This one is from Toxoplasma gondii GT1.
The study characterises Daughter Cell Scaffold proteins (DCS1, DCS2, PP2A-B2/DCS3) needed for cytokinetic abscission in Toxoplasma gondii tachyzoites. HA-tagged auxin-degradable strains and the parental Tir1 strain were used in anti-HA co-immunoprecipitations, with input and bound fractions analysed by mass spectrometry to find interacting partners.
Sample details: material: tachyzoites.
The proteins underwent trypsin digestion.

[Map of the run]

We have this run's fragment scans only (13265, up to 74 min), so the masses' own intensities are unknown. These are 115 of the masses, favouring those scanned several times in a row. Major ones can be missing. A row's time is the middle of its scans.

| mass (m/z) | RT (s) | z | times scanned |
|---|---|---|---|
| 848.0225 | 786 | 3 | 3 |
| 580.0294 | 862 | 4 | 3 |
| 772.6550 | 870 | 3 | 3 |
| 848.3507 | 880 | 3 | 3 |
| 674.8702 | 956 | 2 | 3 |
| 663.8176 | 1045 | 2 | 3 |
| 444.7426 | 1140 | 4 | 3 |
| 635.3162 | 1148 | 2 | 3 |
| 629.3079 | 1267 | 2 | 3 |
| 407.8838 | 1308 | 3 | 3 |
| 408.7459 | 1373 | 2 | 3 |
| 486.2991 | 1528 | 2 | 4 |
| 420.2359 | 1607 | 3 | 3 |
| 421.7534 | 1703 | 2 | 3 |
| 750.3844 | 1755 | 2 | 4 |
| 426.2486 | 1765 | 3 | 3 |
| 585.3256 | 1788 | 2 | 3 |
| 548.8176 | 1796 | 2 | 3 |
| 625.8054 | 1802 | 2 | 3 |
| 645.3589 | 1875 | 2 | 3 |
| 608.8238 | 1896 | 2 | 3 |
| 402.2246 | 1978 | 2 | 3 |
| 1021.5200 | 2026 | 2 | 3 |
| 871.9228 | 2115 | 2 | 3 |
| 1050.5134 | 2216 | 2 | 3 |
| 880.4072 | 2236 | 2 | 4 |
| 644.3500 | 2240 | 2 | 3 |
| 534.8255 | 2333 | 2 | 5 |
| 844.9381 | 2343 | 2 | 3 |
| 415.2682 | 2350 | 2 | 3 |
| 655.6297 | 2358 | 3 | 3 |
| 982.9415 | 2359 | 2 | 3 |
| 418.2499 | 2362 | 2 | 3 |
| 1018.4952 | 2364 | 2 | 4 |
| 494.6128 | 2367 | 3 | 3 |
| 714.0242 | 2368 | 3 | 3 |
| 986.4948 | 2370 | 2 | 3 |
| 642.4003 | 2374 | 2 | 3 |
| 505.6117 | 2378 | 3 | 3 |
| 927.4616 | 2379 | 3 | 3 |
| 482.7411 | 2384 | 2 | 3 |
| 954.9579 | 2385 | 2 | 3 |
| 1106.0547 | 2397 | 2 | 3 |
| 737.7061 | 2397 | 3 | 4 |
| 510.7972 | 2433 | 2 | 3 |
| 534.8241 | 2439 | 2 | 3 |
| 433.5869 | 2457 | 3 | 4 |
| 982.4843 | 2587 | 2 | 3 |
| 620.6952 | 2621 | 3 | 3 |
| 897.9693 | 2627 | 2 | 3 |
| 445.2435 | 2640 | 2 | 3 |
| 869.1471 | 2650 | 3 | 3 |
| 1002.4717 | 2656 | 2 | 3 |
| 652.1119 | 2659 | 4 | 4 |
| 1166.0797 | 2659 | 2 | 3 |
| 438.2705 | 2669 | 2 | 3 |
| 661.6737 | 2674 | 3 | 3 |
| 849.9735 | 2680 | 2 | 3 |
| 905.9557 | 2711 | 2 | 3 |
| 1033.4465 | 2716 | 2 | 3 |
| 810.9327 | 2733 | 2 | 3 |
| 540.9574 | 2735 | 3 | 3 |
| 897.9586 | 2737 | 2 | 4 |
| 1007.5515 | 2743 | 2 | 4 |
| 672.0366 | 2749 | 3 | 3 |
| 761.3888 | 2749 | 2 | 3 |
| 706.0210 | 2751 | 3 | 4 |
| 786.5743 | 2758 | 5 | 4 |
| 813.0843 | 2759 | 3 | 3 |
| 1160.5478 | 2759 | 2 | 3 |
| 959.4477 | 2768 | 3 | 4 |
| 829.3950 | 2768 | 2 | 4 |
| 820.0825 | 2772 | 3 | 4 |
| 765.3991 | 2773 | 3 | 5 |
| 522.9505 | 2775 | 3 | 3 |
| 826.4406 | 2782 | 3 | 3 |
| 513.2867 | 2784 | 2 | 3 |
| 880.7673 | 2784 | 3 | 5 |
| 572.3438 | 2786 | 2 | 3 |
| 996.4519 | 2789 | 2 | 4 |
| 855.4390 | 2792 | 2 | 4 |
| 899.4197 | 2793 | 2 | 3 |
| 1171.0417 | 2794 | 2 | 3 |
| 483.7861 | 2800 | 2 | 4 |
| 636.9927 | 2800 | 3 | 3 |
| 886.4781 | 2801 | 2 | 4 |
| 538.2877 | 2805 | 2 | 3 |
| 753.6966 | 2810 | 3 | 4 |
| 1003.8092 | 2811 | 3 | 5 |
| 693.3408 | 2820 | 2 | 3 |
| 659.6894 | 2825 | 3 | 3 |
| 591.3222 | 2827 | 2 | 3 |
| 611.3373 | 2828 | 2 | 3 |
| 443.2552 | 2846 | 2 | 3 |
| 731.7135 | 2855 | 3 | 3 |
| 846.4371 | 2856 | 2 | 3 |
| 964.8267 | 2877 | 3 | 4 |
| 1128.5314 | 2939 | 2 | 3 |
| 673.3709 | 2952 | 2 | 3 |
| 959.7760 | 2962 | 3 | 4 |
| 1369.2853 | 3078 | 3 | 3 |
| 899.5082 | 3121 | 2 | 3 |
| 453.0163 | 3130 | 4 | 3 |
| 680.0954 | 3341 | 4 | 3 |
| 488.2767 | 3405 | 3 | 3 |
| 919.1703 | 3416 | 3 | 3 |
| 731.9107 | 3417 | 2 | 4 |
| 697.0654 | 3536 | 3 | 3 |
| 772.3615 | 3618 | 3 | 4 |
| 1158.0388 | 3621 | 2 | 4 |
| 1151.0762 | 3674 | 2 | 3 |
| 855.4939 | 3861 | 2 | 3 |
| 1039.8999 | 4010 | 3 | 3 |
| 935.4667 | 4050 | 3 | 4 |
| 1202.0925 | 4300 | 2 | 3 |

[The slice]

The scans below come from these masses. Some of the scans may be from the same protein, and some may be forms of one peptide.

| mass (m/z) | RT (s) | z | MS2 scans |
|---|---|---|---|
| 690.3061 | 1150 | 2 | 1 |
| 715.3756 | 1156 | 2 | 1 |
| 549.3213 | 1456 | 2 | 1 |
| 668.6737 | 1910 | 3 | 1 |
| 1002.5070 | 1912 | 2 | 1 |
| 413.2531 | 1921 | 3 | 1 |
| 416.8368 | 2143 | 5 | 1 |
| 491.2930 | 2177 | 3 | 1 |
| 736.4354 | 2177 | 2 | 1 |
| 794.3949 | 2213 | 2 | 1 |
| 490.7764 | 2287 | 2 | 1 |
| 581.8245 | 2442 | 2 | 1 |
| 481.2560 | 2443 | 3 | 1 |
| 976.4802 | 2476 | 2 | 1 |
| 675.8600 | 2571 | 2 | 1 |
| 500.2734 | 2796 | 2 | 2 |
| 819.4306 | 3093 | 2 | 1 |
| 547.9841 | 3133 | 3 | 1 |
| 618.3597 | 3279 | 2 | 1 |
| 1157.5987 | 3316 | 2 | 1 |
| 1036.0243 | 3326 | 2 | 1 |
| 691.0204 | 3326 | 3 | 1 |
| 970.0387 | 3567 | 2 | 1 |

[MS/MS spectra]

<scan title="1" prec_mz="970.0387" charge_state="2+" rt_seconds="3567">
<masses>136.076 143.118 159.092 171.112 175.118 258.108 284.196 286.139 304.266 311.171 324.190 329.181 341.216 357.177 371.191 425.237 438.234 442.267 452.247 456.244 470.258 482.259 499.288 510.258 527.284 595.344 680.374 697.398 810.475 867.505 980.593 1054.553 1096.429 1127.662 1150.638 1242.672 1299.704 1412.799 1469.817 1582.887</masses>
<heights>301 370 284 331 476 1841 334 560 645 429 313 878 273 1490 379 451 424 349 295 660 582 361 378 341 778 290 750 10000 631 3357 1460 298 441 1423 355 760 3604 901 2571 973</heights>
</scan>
Sequence: ADAVLGLGDFLGIPGPLSAR (0.99)
Source protein: Inner membrane complex protein IMC2A (TGGT1_228170, S7UX86)
Explained peaks: 697.398 (b8), 1299.704 (y13), 867.505 (y9), 1469.817 (y15), 258.108 (b3), 357.177 (b4), 980.593 (y10), 1127.662 (y11), 1582.887 (y16), 1412.799 (y14), 329.181 (a4), 527.284 (b6), 1242.672 (b13), 680.374 (y7-NH3), 810.475 (y8), 470.258 (b5), 286.139 (internal-DAV), 175.118 (y1), 499.288 (a6), 143.118 (internal-AV-CO), 442.267 (a5), 284.196 (internal-AVL), 171.112 (internal-AV), 1054.553 (b11-H2O), 452.247 (b5-H2O), 341.216 (internal-AVLG)

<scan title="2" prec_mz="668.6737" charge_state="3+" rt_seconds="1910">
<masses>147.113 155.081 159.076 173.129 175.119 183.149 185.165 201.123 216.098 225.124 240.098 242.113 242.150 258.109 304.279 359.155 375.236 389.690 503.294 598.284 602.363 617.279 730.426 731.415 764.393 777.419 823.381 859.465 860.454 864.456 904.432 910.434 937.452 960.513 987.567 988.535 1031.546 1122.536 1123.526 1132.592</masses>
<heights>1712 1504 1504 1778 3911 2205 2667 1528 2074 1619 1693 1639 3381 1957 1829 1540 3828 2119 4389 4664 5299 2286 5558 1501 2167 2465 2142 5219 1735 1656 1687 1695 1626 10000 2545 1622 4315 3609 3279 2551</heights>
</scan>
Sequence: LQNTSAEQTATEQVQSLR (0.99)
Source protein: Uncharacterized protein (TGGT1_311890, S7W1V1)
Explained peaks: 960.513 (y8), 730.426 (y6), 602.363 (y5), 859.465 (y7), 598.284 (b6-NH3), 503.294 (y4), 1031.546 (y9), 175.119 (y1), 375.236 (y3), 242.150 (b2), 1132.592 (y10), 216.098 (internal-NT), 258.109 (internal-EQ), 173.129 (internal-SL-CO), 240.098 (internal-EQ-H2O), 937.452 (y17-NH3++), 225.124 (b2-NH3), 359.155 (internal-EQT), 201.123 (internal-SL), 159.076 (internal-SA)

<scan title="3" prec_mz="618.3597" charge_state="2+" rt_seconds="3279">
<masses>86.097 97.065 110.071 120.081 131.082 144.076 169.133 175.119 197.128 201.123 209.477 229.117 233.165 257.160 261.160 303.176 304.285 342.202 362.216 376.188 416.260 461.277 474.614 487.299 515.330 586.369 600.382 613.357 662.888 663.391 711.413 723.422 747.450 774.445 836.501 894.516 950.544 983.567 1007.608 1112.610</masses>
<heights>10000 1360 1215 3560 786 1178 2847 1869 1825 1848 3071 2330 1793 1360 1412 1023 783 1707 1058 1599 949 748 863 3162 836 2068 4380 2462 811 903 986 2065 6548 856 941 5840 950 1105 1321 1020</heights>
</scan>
Sequence: LDIFFIALQR (0.99)
Source protein: Signal recognition particle subunit SRP68 (TGGT1_258070, S7UYW4)
Explained peaks: 86.097 (imm. L/I), 747.450 (y6), 894.516 (y7), 600.382 (y5), 120.081 (imm. F), 487.299 (y4), 229.117 (b2), 175.119 (y1), 201.123 (a2), 233.165 (internal-IF-CO), 342.202 (b3), 376.188 (internal-DIF), 261.160 (internal-IF), 1007.608 (y8), 303.176 (y2), 416.260 (y3)

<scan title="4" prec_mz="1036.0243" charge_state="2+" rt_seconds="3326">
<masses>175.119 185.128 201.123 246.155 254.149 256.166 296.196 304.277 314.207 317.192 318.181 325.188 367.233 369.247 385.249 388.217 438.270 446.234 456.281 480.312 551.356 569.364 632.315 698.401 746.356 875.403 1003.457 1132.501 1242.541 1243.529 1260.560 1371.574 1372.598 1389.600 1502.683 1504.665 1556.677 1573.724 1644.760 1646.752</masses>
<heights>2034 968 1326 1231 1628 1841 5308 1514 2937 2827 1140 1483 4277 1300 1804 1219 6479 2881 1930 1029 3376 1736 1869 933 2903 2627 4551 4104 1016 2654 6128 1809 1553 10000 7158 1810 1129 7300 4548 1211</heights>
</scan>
Sequence: LSILAALEQEQENWEAAR (0.99)
Source protein: Signal recognition particle subunit SRP68 (TGGT1_258070, S7UYW4)
Explained peaks: 1389.600 (y11), 1573.724 (y13), 1502.683 (y12), 1260.560 (y10), 296.196 (b3-H2O), 1003.457 (y8), 1644.760 (y14), 1132.501 (y9), 551.356 (b6-H2O), 314.207 (b3), 746.356 (y6), 446.234 (y4), 317.192 (y3), 1243.529 (y10-NH3), 875.403 (y7), 175.119 (y1), 632.315 (y5), 256.166 (internal-LAA), 569.364 (b6), 201.123 (b2), 369.247 (internal-ILAA), 246.155 (y2), 480.312 (b5-H2O), 1242.541 (y10-H2O), 185.128 (internal-LA)

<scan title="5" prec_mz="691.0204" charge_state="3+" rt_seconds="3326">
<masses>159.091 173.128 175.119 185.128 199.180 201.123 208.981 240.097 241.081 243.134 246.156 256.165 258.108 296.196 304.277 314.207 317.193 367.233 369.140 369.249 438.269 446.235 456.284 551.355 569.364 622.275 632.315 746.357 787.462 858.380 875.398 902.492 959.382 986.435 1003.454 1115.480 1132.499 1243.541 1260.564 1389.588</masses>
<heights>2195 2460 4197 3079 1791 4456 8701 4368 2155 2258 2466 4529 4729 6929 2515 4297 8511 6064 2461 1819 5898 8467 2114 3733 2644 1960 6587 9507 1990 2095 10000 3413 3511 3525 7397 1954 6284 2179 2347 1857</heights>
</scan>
Same neutral mass as scan 4, in a different charge state and at about the same time. Recurring here: that scan's y4, y5, y6, y7, y8, y9, y10 and y11.
Sequence: LSILAALEQEQENWEAAR (0.99)
Source protein: Signal recognition particle subunit SRP68 (TGGT1_258070, S7UYW4)
Explained peaks: 875.398 (y7), 746.357 (y6), 317.193 (y3), 446.235 (y4), 1003.454 (y8), 296.196 (b3-H2O), 632.315 (y5), 1132.499 (y9), 258.108 (internal-EQ), 256.165 (internal-LAA), 201.123 (b2), 240.097 (internal-EQ-H2O), 314.207 (b3), 175.119 (y1), 551.355 (b6-H2O), 986.435 (y8-NH3), 185.128 (internal-LA), 569.364 (b6), 246.156 (y2), 173.128 (a2), 1260.564 (y10), 243.134 (internal-LE), 159.091 (imm. W), 1243.541 (y10-NH3), 858.380 (y7-NH3), 622.275 (y10-NH3++), 1115.480 (y9-NH3), 1389.588 (y11), 369.249 (internal-ILAA)

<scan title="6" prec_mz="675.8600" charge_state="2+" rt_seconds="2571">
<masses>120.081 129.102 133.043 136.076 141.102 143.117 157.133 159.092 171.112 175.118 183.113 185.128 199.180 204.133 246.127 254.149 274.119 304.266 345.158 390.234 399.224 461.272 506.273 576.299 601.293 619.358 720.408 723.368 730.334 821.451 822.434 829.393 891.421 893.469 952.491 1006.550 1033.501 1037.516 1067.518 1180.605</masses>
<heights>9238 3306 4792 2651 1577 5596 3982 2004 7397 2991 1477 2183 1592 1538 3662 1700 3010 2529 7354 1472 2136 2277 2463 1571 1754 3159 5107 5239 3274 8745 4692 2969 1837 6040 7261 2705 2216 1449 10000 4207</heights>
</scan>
Sequence: ALC(cam)LAVFDASVGK (0.99)
Source protein: Signal recognition particle subunit SRP68 (TGGT1_258070, S7UYW4)
Explained peaks: 120.081 (imm. F), 345.158 (b3), 893.469 (y9), 723.368 (y7), 133.043 (imm. C(cam)), 822.434 (y8), 157.133 (a2), 129.102 (y1-H2O), 1006.550 (y10), 461.272 (y5), 185.128 (b2), 576.299 (y6), 204.133 (y2), 390.234 (y4)

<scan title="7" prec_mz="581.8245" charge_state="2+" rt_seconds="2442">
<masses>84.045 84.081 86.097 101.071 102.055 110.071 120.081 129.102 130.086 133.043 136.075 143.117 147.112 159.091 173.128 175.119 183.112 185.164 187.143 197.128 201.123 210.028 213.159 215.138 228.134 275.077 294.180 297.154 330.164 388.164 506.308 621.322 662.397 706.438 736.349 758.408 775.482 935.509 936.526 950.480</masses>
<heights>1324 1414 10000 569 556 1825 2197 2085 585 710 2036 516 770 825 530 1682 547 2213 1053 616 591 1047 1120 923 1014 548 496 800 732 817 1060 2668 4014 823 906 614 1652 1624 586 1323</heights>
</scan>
Sequence: INC(cam)LGVAFIR (0.99)
Source protein: Uncharacterized protein (TGGT1_311890, S7W1V1)
Explained peaks: 86.097 (imm. L/I), 662.397 (y6), 120.081 (imm. F), 175.119 (y1), 775.482 (y7), 935.509 (y8), 506.308 (y4), 228.134 (b2), 388.164 (b3), 133.043 (imm. C(cam))

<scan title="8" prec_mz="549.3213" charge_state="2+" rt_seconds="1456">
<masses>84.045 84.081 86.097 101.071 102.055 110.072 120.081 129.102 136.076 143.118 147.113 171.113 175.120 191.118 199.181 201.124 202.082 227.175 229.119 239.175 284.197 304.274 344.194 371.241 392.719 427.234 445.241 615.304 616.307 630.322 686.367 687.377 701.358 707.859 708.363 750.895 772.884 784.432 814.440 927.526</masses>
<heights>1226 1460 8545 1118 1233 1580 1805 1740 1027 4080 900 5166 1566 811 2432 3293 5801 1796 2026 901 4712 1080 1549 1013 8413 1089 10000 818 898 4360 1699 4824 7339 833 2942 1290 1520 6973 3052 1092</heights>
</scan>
Sequence: AVLLAGQPGSGK (0.99)
Source protein: RuvB-like helicase (TGGT1_288860, A0A125YQV7)
Explained peaks: 445.241 (y5), 86.097 (imm. L/I), 701.358 (y8), 202.082 (internal-GSG), 171.113 (b2), 284.197 (b3), 630.322 (y7), 143.118 (a2), 814.440 (y9), 199.181 (internal-LL-CO), 227.175 (internal-LL), 129.102 (y1-H2O), 84.081 (imm. K-NH3), 84.045 (imm. Q-NH3), 101.071 (imm. Q), 927.526 (y10), 427.234 (y5-H2O), 147.113 (y1)

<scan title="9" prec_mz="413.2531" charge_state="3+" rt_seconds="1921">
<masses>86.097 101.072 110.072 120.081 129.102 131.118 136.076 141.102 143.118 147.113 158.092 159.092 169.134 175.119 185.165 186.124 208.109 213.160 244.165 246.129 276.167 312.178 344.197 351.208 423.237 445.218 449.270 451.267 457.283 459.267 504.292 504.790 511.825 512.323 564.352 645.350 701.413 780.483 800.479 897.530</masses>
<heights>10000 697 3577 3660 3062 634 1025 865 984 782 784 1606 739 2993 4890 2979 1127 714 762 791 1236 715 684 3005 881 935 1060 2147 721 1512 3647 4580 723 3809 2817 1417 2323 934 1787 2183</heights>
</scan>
Sequence: VIQPVHLYLR (0.99)
Source protein: Inner membrane complex protein IMC2A (TGGT1_228170, S7UX86)
Explained peaks: 86.097 (imm. L/I), 185.165 (a2), 504.790 (y8-NH3++), 110.072 (imm. H), 351.208 (y5++), 175.119 (y1), 564.352 (y4), 701.413 (y5), 897.530 (y7), 451.267 (y3), 800.479 (y6), 449.270 (y7++), 136.076 (imm. Y), 158.092 (y1-NH3), 213.160 (b2), 101.072 (imm. Q)

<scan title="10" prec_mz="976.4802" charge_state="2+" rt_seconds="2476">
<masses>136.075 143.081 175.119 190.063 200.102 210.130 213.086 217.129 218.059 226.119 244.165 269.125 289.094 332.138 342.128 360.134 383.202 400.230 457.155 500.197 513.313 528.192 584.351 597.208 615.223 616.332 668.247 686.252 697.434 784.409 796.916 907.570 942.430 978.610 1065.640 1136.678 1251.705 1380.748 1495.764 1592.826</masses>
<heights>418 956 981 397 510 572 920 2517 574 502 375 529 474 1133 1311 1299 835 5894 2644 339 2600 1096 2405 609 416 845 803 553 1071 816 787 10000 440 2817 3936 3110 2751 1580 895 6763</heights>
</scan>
Sequence: AAGC(cam)PDEDASAPLLALPQR (0.99)
Source protein: Signal recognition particle subunit SRP68 (TGGT1_258070, S7UYW4)
Explained peaks: 907.570 (y8), 1592.826 (y15), 400.230 (y3), 1065.640 (y10), 1136.678 (y11), 978.610 (y9), 1251.705 (y12), 457.155 (internal-PDED), 513.313 (y4), 584.351 (y5), 1380.748 (y13), 342.128 (internal-PDE), 360.134 (b4), 332.138 (a4), 528.192 (internal-PDEDA), 697.434 (y6), 175.119 (y1), 143.081 (b2), 213.086 (internal-PD), 1495.764 (y14), 383.202 (y3-NH3), 796.916 (y15++), 218.059 (internal-GC(cam)), 200.102 (b3), 226.119 (internal-PQ), 289.094 (internal-AGC(cam)), 615.223 (internal-PDEDAS), 190.063 (internal-GC(cam)-CO)

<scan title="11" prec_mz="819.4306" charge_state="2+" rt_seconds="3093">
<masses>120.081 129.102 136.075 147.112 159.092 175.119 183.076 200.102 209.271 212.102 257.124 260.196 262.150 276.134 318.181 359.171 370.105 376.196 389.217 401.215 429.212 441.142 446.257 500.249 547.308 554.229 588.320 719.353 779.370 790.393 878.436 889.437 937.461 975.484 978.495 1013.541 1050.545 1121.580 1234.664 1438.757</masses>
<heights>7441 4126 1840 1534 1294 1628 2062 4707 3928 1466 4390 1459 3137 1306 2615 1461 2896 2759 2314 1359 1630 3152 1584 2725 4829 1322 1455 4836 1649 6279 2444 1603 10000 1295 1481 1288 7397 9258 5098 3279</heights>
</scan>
Sequence: AQGFLALFAGDTGEIK (0.99)
Source protein: RuvB-like helicase (TGGT1_288860, A0A125YQV7)
Explained peaks: 937.461 (y9), 1121.580 (y11), 120.081 (imm. F), 1050.545 (y10), 790.393 (y8), 1234.664 (y12), 719.353 (y7), 547.308 (y5), 200.102 (b2), 257.124 (b3), 129.102 (y1-H2O), 1438.757 (y14), 500.249 (b5-NH3), 318.181 (internal-GFL), 389.217 (internal-GFLA), 183.076 (b2-NH3), 446.257 (y4), 147.112 (y1), 260.196 (y2), 276.134 (internal-FAG)

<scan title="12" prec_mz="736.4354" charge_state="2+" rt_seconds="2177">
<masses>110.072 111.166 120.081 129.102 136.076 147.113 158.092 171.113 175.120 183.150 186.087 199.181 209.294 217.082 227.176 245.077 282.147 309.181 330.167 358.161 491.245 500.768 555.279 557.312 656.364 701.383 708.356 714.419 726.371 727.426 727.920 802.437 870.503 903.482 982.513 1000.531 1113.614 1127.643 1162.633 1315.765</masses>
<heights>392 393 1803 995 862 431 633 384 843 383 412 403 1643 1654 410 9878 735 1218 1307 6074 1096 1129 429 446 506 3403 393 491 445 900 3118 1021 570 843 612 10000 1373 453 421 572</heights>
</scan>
Sequence: RVALTSIESVALGR (0.90)
Source protein: Uncharacterized protein (TGGT1_311890, S7W1V1)
Explained peaks: 727.920 (precursor-NH3++), 727.426 (precursor-H2O++), 175.120 (y1), 158.092 (y1-NH3), 1315.765 (y13), 870.503 (b8), 1127.643 (b11)

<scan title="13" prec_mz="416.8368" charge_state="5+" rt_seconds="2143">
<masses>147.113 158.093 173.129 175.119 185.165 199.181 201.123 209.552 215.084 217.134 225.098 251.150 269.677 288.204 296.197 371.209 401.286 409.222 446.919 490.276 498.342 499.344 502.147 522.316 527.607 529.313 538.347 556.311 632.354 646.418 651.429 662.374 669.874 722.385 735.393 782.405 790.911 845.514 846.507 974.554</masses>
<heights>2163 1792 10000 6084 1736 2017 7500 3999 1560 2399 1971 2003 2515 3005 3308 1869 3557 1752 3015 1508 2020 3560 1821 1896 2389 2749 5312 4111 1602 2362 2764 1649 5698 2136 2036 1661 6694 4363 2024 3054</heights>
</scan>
Sequence: ISLVPTMGGLHEGHLHLIR (0.99)
Source protein: Pantoate--beta-alanine ligase (TGRH88_011820, A0A7J6KBB1)
Explained peaks: 173.129 (a2), 201.123 (b2), 175.119 (y1), 669.874 (y12++), 538.347 (y4), 845.514 (y7), 556.311 (y9++), 401.286 (y3), 296.197 (b3-H2O), 974.554 (y8), 446.919 (y12+++), 288.204 (y2), 651.429 (y5), 269.677 (y4++), 735.393 (y13++), 251.150 (internal-LH), 371.209 (y9+++), 158.093 (y1-NH3), 632.354 (y11-H2O++)

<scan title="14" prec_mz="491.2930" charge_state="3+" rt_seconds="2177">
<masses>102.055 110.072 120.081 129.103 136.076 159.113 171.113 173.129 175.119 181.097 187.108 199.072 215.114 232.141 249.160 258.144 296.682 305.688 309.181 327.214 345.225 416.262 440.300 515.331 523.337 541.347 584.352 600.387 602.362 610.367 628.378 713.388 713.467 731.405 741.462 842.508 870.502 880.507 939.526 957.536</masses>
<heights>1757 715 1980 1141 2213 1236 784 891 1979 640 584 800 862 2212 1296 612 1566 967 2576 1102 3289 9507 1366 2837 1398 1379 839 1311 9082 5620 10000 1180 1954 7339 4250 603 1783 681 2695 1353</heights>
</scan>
Sequence: RVALTSIESVALGR (0.99)
Source protein: Uncharacterized protein (TGGT1_311890, S7W1V1)
Explained peaks: 628.378 (b6), 416.262 (y4), 602.362 (y6), 731.405 (y7), 610.367 (b6-H2O), 741.462 (b7), 345.225 (y3), 515.331 (y5), 939.526 (b9-H2O), 232.141 (y2), 120.081 (b2-NH3++), 175.119 (y1), 713.467 (a7), 870.502 (b8), 102.055 (imm. E), 523.337 (b5-H2O), 541.347 (b5), 440.300 (b4), 957.536 (b9), 600.387 (a6), 159.113 (internal-SV-CO), 713.388 (y7-H2O), 327.214 (b3), 305.688 (b6-H2O++), 215.114 (y2-NH3), 584.352 (y6-H2O), 171.113 (internal-VA), 258.144 (internal-SVA), 842.508 (a8), 187.108 (internal-SV)

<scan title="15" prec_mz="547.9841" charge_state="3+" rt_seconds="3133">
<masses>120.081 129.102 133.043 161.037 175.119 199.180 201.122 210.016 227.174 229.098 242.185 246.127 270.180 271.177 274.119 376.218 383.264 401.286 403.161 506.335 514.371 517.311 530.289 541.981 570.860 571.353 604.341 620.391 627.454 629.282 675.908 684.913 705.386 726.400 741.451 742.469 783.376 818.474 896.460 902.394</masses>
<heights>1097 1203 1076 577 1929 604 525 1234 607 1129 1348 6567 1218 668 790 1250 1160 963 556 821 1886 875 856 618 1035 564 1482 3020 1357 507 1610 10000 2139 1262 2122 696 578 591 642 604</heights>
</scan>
Sequence: C(cam)LEVERDILLLLR (0.99)
Source protein: Signal recognition particle subunit SRP68 (TGGT1_258070, S7UYW4)
Explained peaks: 684.913 (y11++), 246.127 (a2), 620.391 (y10++), 741.451 (y12++), 175.119 (y1), 514.371 (y4), 675.908 (y11-H2O++), 627.454 (y5), 133.043 (a1), 570.860 (y9++), 401.286 (y3), 506.335 (y8++), 274.119 (b2), 271.177 (y2-NH3), 541.981 (precursor-H2O+++), 227.174 (internal-IL), 902.394 (b7), 199.180 (internal-IL-CO), 403.161 (b3)

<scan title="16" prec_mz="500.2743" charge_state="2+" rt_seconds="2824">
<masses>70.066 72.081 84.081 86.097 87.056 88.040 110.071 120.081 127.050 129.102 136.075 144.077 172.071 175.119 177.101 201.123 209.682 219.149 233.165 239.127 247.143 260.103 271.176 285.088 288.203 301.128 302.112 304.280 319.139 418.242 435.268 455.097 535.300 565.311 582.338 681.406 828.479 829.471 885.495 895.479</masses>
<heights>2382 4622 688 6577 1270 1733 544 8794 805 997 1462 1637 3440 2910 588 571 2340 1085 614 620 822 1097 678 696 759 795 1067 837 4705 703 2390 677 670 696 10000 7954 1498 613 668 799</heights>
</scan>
Sequence: NGFVFFLR (0.99)
Source protein: Uncharacterized protein (TGGT1_311890, S7W1V1)
Explained peaks: 582.338 (y4), 120.081 (imm. F), 681.406 (y5), 86.097 (imm. L/I), 319.139 (b3), 72.081 (imm. V), 172.071 (b2), 175.119 (y1), 435.268 (y3), 144.077 (a2), 828.479 (y6), 87.056 (a1), 219.149 (internal-FV-CO), 302.112 (b3-NH3), 247.143 (internal-FV), 301.128 (b3-H2O), 288.203 (y2), 418.242 (y3-NH3), 565.311 (y4-NH3), 271.176 (y2-NH3), 885.495 (y7)

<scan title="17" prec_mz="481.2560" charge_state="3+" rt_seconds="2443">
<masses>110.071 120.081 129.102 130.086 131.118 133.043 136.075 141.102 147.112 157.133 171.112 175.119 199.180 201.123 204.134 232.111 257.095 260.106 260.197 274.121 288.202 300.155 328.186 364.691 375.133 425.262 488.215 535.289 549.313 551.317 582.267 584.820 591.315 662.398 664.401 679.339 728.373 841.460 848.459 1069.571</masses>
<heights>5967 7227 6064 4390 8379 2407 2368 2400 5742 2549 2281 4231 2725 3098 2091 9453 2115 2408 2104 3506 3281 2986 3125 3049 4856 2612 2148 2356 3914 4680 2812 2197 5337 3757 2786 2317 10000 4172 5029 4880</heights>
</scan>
Sequence: LC(cam)VDLIHAEMLK (0.99)
Source protein: Signal recognition particle subunit SRP68 (TGGT1_258070, S7UYW4)
Explained peaks: 728.373 (y6), 129.102 (y1-H2O), 110.071 (imm. H), 147.112 (y1), 591.315 (y5), 1069.571 (y9), 375.133 (internal-C(cam)VD), 130.086 (y1-NH3), 841.460 (y7), 274.121 (b2), 328.186 (internal-VDL), 364.691 (y6++), 133.043 (imm. C(cam)), 535.289 (y9++), 584.820 (y10++), 488.215 (b4), 260.197 (y2)
Probable second peptide in the scan: LGELLNFR, 2+, precursor 481.28. Ions: 171.112 (b2), 175.119 (y1), 300.155 (b3), 549.313 (y4), 662.398 (y5), 848.459 (y7)

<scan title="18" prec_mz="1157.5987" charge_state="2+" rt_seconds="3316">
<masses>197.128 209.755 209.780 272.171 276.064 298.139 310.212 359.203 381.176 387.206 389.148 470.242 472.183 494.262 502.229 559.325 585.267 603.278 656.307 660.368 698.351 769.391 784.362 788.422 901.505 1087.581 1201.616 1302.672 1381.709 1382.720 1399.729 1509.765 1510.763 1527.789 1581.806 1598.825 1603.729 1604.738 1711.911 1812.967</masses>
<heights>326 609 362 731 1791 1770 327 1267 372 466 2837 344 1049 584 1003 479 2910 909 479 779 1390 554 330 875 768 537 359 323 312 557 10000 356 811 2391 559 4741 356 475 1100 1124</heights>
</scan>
Sequence: DC(cam)LLTIAQPTNWLQTSISPR (0.99)
Source protein: Uncharacterized protein (TGGT1_311890, S7W1V1)
Explained peaks: 1399.729 (y12), 1598.825 (y14), 585.267 (b5-H2O), 389.148 (b3), 1527.789 (y13), 276.064 (b2), 698.351 (b6-H2O), 359.203 (y3), 1812.967 (y16), 1711.911 (y15), 502.229 (b4), 603.278 (b5), 788.422 (y7), 1510.763 (y13-NH3), 660.368 (y6), 901.505 (y8), 272.171 (y2), 1581.806 (y14-NH3), 1382.720 (y12-NH3), 769.391 (b7-H2O), 1087.581 (y9), 559.325 (y5), 387.206 (internal-C(cam)LL), 1201.616 (y10), 1302.672 (y11), 1381.709 (y12-H2O)

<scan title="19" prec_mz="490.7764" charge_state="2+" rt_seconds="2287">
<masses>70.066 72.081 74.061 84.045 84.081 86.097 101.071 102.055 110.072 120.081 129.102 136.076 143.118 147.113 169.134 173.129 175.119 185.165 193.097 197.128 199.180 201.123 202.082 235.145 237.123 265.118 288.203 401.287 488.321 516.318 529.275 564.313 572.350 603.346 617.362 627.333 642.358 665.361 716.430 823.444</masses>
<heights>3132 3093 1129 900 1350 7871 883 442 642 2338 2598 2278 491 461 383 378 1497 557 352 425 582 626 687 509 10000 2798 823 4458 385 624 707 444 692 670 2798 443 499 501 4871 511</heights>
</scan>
Sequence: TYVTDLRL (0.99)
Source protein: Pantoate--beta-alanine ligase (TGRH88_011820, A0A7J6KBB1)
Explained peaks: 237.123 (a2), 86.097 (imm. L/I), 716.430 (y6), 401.287 (y3), 72.081 (imm. V), 265.118 (b2), 617.362 (y5), 136.076 (imm. Y), 74.061 (a1), 288.203 (y2), 201.123 (internal-VT), 516.318 (y4), 173.129 (internal-VT-CO)

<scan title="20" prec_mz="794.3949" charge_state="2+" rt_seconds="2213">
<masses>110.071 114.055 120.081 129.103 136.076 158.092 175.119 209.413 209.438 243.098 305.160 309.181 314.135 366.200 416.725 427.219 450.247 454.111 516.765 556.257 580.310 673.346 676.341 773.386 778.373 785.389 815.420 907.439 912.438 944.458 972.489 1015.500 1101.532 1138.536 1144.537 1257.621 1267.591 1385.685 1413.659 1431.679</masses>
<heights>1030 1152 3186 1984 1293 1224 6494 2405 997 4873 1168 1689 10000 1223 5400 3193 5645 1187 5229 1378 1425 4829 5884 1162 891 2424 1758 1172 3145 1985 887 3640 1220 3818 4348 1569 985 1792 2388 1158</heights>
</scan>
Sequence: (ac)-AEALEAERPEGAFR (0.99)
Source protein: Signal recognition particle subunit SRP68 (TGGT1_258070, S7UYW4)
Explained peaks: 314.135 (b3), 175.119 (y1), 676.341 (y6), 450.247 (y4), 416.725 (y7++), 516.765 (y9++), 243.098 (b2), 673.346 (y12++), 1144.537 (y10-NH3), 1138.536 (b10), 1015.500 (y9-NH3), 427.219 (b4), 120.081 (imm. F), 912.438 (b8), 785.389 (precursor-H2O++), 1413.659 (b13), 944.458 (y8-NH3), 815.420 (y7-NH3), 1257.621 (y11-NH3), 556.257 (b5), 158.092 (y1-NH3), 305.160 (y2-NH3), 114.055 (b1)

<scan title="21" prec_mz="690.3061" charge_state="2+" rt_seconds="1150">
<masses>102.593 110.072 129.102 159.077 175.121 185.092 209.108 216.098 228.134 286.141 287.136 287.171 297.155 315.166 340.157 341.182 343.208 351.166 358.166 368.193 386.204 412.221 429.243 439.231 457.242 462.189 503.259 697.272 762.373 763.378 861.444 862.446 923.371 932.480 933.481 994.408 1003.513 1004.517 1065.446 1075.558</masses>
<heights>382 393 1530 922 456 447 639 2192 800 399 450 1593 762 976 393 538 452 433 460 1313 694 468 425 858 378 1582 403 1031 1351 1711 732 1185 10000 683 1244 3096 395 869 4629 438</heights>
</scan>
Sequence: SAGVAAPETC(cam)C(cam)TR (0.99)
Source protein: Pantoate--beta-alanine ligase (TGRH88_011820, A0A7J6KBB1)
Explained peaks: 923.371 (y7), 1065.446 (y9), 994.408 (y8), 216.098 (b3), 287.171 (a4), 462.189 (y7++), 368.193 (b5-H2O), 697.272 (y5), 315.166 (b4), 159.077 (b2), 439.231 (b6-H2O), 228.134 (internal-AGV), 297.155 (b4-H2O), 386.204 (b5), 175.121 (y1), 429.243 (a6), 457.242 (b6)
Probable second peptide in the scan: TTTAAAVASTGPSSR, 2+, precursor 689.35. Ions: 503.259 (y5), 762.373 (y8), 861.444 (y9), 932.480 (y10), 1003.513 (y11)

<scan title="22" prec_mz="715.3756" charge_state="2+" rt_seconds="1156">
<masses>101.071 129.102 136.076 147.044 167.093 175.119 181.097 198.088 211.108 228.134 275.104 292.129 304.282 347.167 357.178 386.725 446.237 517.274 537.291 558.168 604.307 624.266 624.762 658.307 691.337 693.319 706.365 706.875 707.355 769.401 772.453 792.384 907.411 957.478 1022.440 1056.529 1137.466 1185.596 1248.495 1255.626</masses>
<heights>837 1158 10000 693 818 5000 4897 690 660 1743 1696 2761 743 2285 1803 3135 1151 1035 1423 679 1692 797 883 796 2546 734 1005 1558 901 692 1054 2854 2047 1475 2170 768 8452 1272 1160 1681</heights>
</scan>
Sequence: VQEVSDVNRVER (0.90)
Source protein: RuvB-like helicase (TGGT1_288860, A0A125YQV7)
Explained peaks: 175.119 (y1), 386.725 (y6++), 357.178 (b3), 228.134 (b2), 1255.626 (b11), 957.478 (y8-NH3), 537.291 (y9++), 1185.596 (y10-NH3), 772.453 (y6), 706.365 (precursor-H2O++), 101.071 (imm. Q), 658.307 (b6), 211.108 (b2-NH3)
Probable second peptide in the scan: YQDDDTSSAVGDR, 2+, precursor 714.80. Ions: 292.129 (b2), 347.167 (y3), 446.237 (y4), 517.274 (y5), 604.307 (y6), 691.337 (y7), 792.384 (y8), 907.411 (y9), 1022.440 (y10), 1137.466 (y11)

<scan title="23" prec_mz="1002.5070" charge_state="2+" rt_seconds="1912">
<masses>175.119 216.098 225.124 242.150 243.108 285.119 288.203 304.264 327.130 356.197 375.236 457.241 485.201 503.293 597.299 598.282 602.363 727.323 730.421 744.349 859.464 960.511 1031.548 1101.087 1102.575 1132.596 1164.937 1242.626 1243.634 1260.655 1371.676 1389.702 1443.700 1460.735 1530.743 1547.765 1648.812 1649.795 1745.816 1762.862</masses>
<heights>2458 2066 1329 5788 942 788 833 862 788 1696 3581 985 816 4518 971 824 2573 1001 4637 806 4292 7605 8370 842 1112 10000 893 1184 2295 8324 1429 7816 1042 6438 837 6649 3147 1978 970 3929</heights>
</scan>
Same neutral mass as scan 2, at another charge and at about the same time. Shared peaks include scan 2's y3, y4, y5, y6, y7, y8, y9 and y10.
Sequence: LQNTSAEQTATEQVQSLR (0.99)
Source protein: Uncharacterized protein (TGGT1_311890, S7W1V1)
Explained peaks: 1132.596 (y10), 1031.548 (y9), 1260.655 (y11), 1389.702 (y12), 960.511 (y8), 1547.765 (y14), 1460.735 (y13), 242.150 (b2), 730.421 (y6), 503.293 (y4), 859.464 (y7), 1762.862 (y16), 375.236 (y3), 1648.812 (y15), 602.363 (y5), 175.119 (y1), 1243.634 (y11-NH3), 216.098 (internal-NT), 356.197 (b3), 1371.676 (y12-H2O), 225.124 (b2-NH3), 1443.700 (y13-NH3), 727.323 (b7-NH3), 457.241 (b4), 597.299 (b6-H2O), 1745.816 (y16-NH3), 243.108 (internal-QN), 1530.743 (y14-NH3), 288.203 (y2), 598.282 (b6-NH3), 744.349 (b7)

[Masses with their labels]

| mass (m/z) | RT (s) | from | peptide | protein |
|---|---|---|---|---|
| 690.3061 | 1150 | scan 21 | SAGVAAPETC(cam)C(cam)TR | Pantoate--beta-alanine ligase (A0A7J6KBB1) |
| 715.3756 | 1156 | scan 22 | VQEVSDVNRVER | RuvB-like helicase (A0A125YQV7) |
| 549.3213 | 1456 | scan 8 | AVLLAGQPGSGK | RuvB-like helicase (A0A125YQV7) |
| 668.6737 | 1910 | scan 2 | LQNTSAEQTATEQVQSLR | Uncharacterized protein (S7W1V1) |
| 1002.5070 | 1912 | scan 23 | LQNTSAEQTATEQVQSLR | Uncharacterized protein (S7W1V1) |
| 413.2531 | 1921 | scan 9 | VIQPVHLYLR | Inner membrane complex protein IMC2A (S7UX86) |
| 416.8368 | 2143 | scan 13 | ISLVPTMGGLHEGHLHLIR | Pantoate--beta-alanine ligase (A0A7J6KBB1) |
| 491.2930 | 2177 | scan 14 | RVALTSIESVALGR | Uncharacterized protein (S7W1V1) |
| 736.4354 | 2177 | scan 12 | RVALTSIESVALGR | Uncharacterized protein (S7W1V1) |
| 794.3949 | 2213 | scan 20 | (ac)-AEALEAERPEGAFR | Signal recognition particle subunit SRP68 (S7UYW4) |
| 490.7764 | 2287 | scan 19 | TYVTDLRL | Pantoate--beta-alanine ligase (A0A7J6KBB1) |
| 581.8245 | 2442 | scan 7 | INC(cam)LGVAFIR | Uncharacterized protein (S7W1V1) |
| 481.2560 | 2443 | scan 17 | LC(cam)VDLIHAEMLK | Signal recognition particle subunit SRP68 (S7UYW4) |
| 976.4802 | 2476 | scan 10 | AAGC(cam)PDEDASAPLLALPQR | Signal recognition particle subunit SRP68 (S7UYW4) |
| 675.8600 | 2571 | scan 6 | ALC(cam)LAVFDASVGK | Signal recognition particle subunit SRP68 (S7UYW4) |
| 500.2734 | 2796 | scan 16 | NGFVFFLR | Uncharacterized protein (S7W1V1) |
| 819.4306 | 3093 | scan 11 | AQGFLALFAGDTGEIK | RuvB-like helicase (A0A125YQV7) |
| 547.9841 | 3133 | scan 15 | C(cam)LEVERDILLLLR | Signal recognition particle subunit SRP68 (S7UYW4) |
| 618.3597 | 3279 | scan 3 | LDIFFIALQR | Signal recognition particle subunit SRP68 (S7UYW4) |
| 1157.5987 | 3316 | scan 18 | DC(cam)LLTIAQPTNWLQTSISPR | Uncharacterized protein (S7W1V1) |
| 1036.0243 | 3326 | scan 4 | LSILAALEQEQENWEAAR | Signal recognition particle subunit SRP68 (S7UYW4) |
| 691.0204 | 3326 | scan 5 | LSILAALEQEQENWEAAR | Signal recognition particle subunit SRP68 (S7UYW4) |
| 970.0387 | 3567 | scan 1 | ADAVLGLGDFLGIPGPLSAR | Inner membrane complex protein IMC2A (S7UX86) |

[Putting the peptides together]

- Scans 1 and 9: 2 peptides of Inner membrane complex protein IMC2A (TGGT1_228170, S7UX86). These scans cover residues 438-457 and 1418-1427 of its 1596 residues.
- Scans 2, 7, 12, 14, 16, 18 and 23: 5 peptides of Uncharacterized protein (TGGT1_311890, S7W1V1). These scans cover residues 69-86, 275-284, 290-323 and 372-379 of its 394 residues.
- Scans 3, 4, 5, 6, 10, 15, 17 and 20: 7 peptides of Signal recognition particle subunit SRP68 (TGGT1_258070, S7UYW4). These scans cover residues 2-15, 219-236, 394-405, 425-437, 505-517, 551-560 and 584-602 of its 678 residues.
- Scans 8, 11 and 22: 3 peptides of RuvB-like helicase (TGGT1_288860, A0A125YQV7). These scans cover residues 14-25, 76-87 and 262-277 of its 508 residues.
- Scans 13, 19 and 21: 3 peptides of Pantoate--beta-alanine ligase (TGRH88_011820, A0A7J6KBB1). These scans cover residues 134-152, 622-634 and 793-800 of its 800 residues.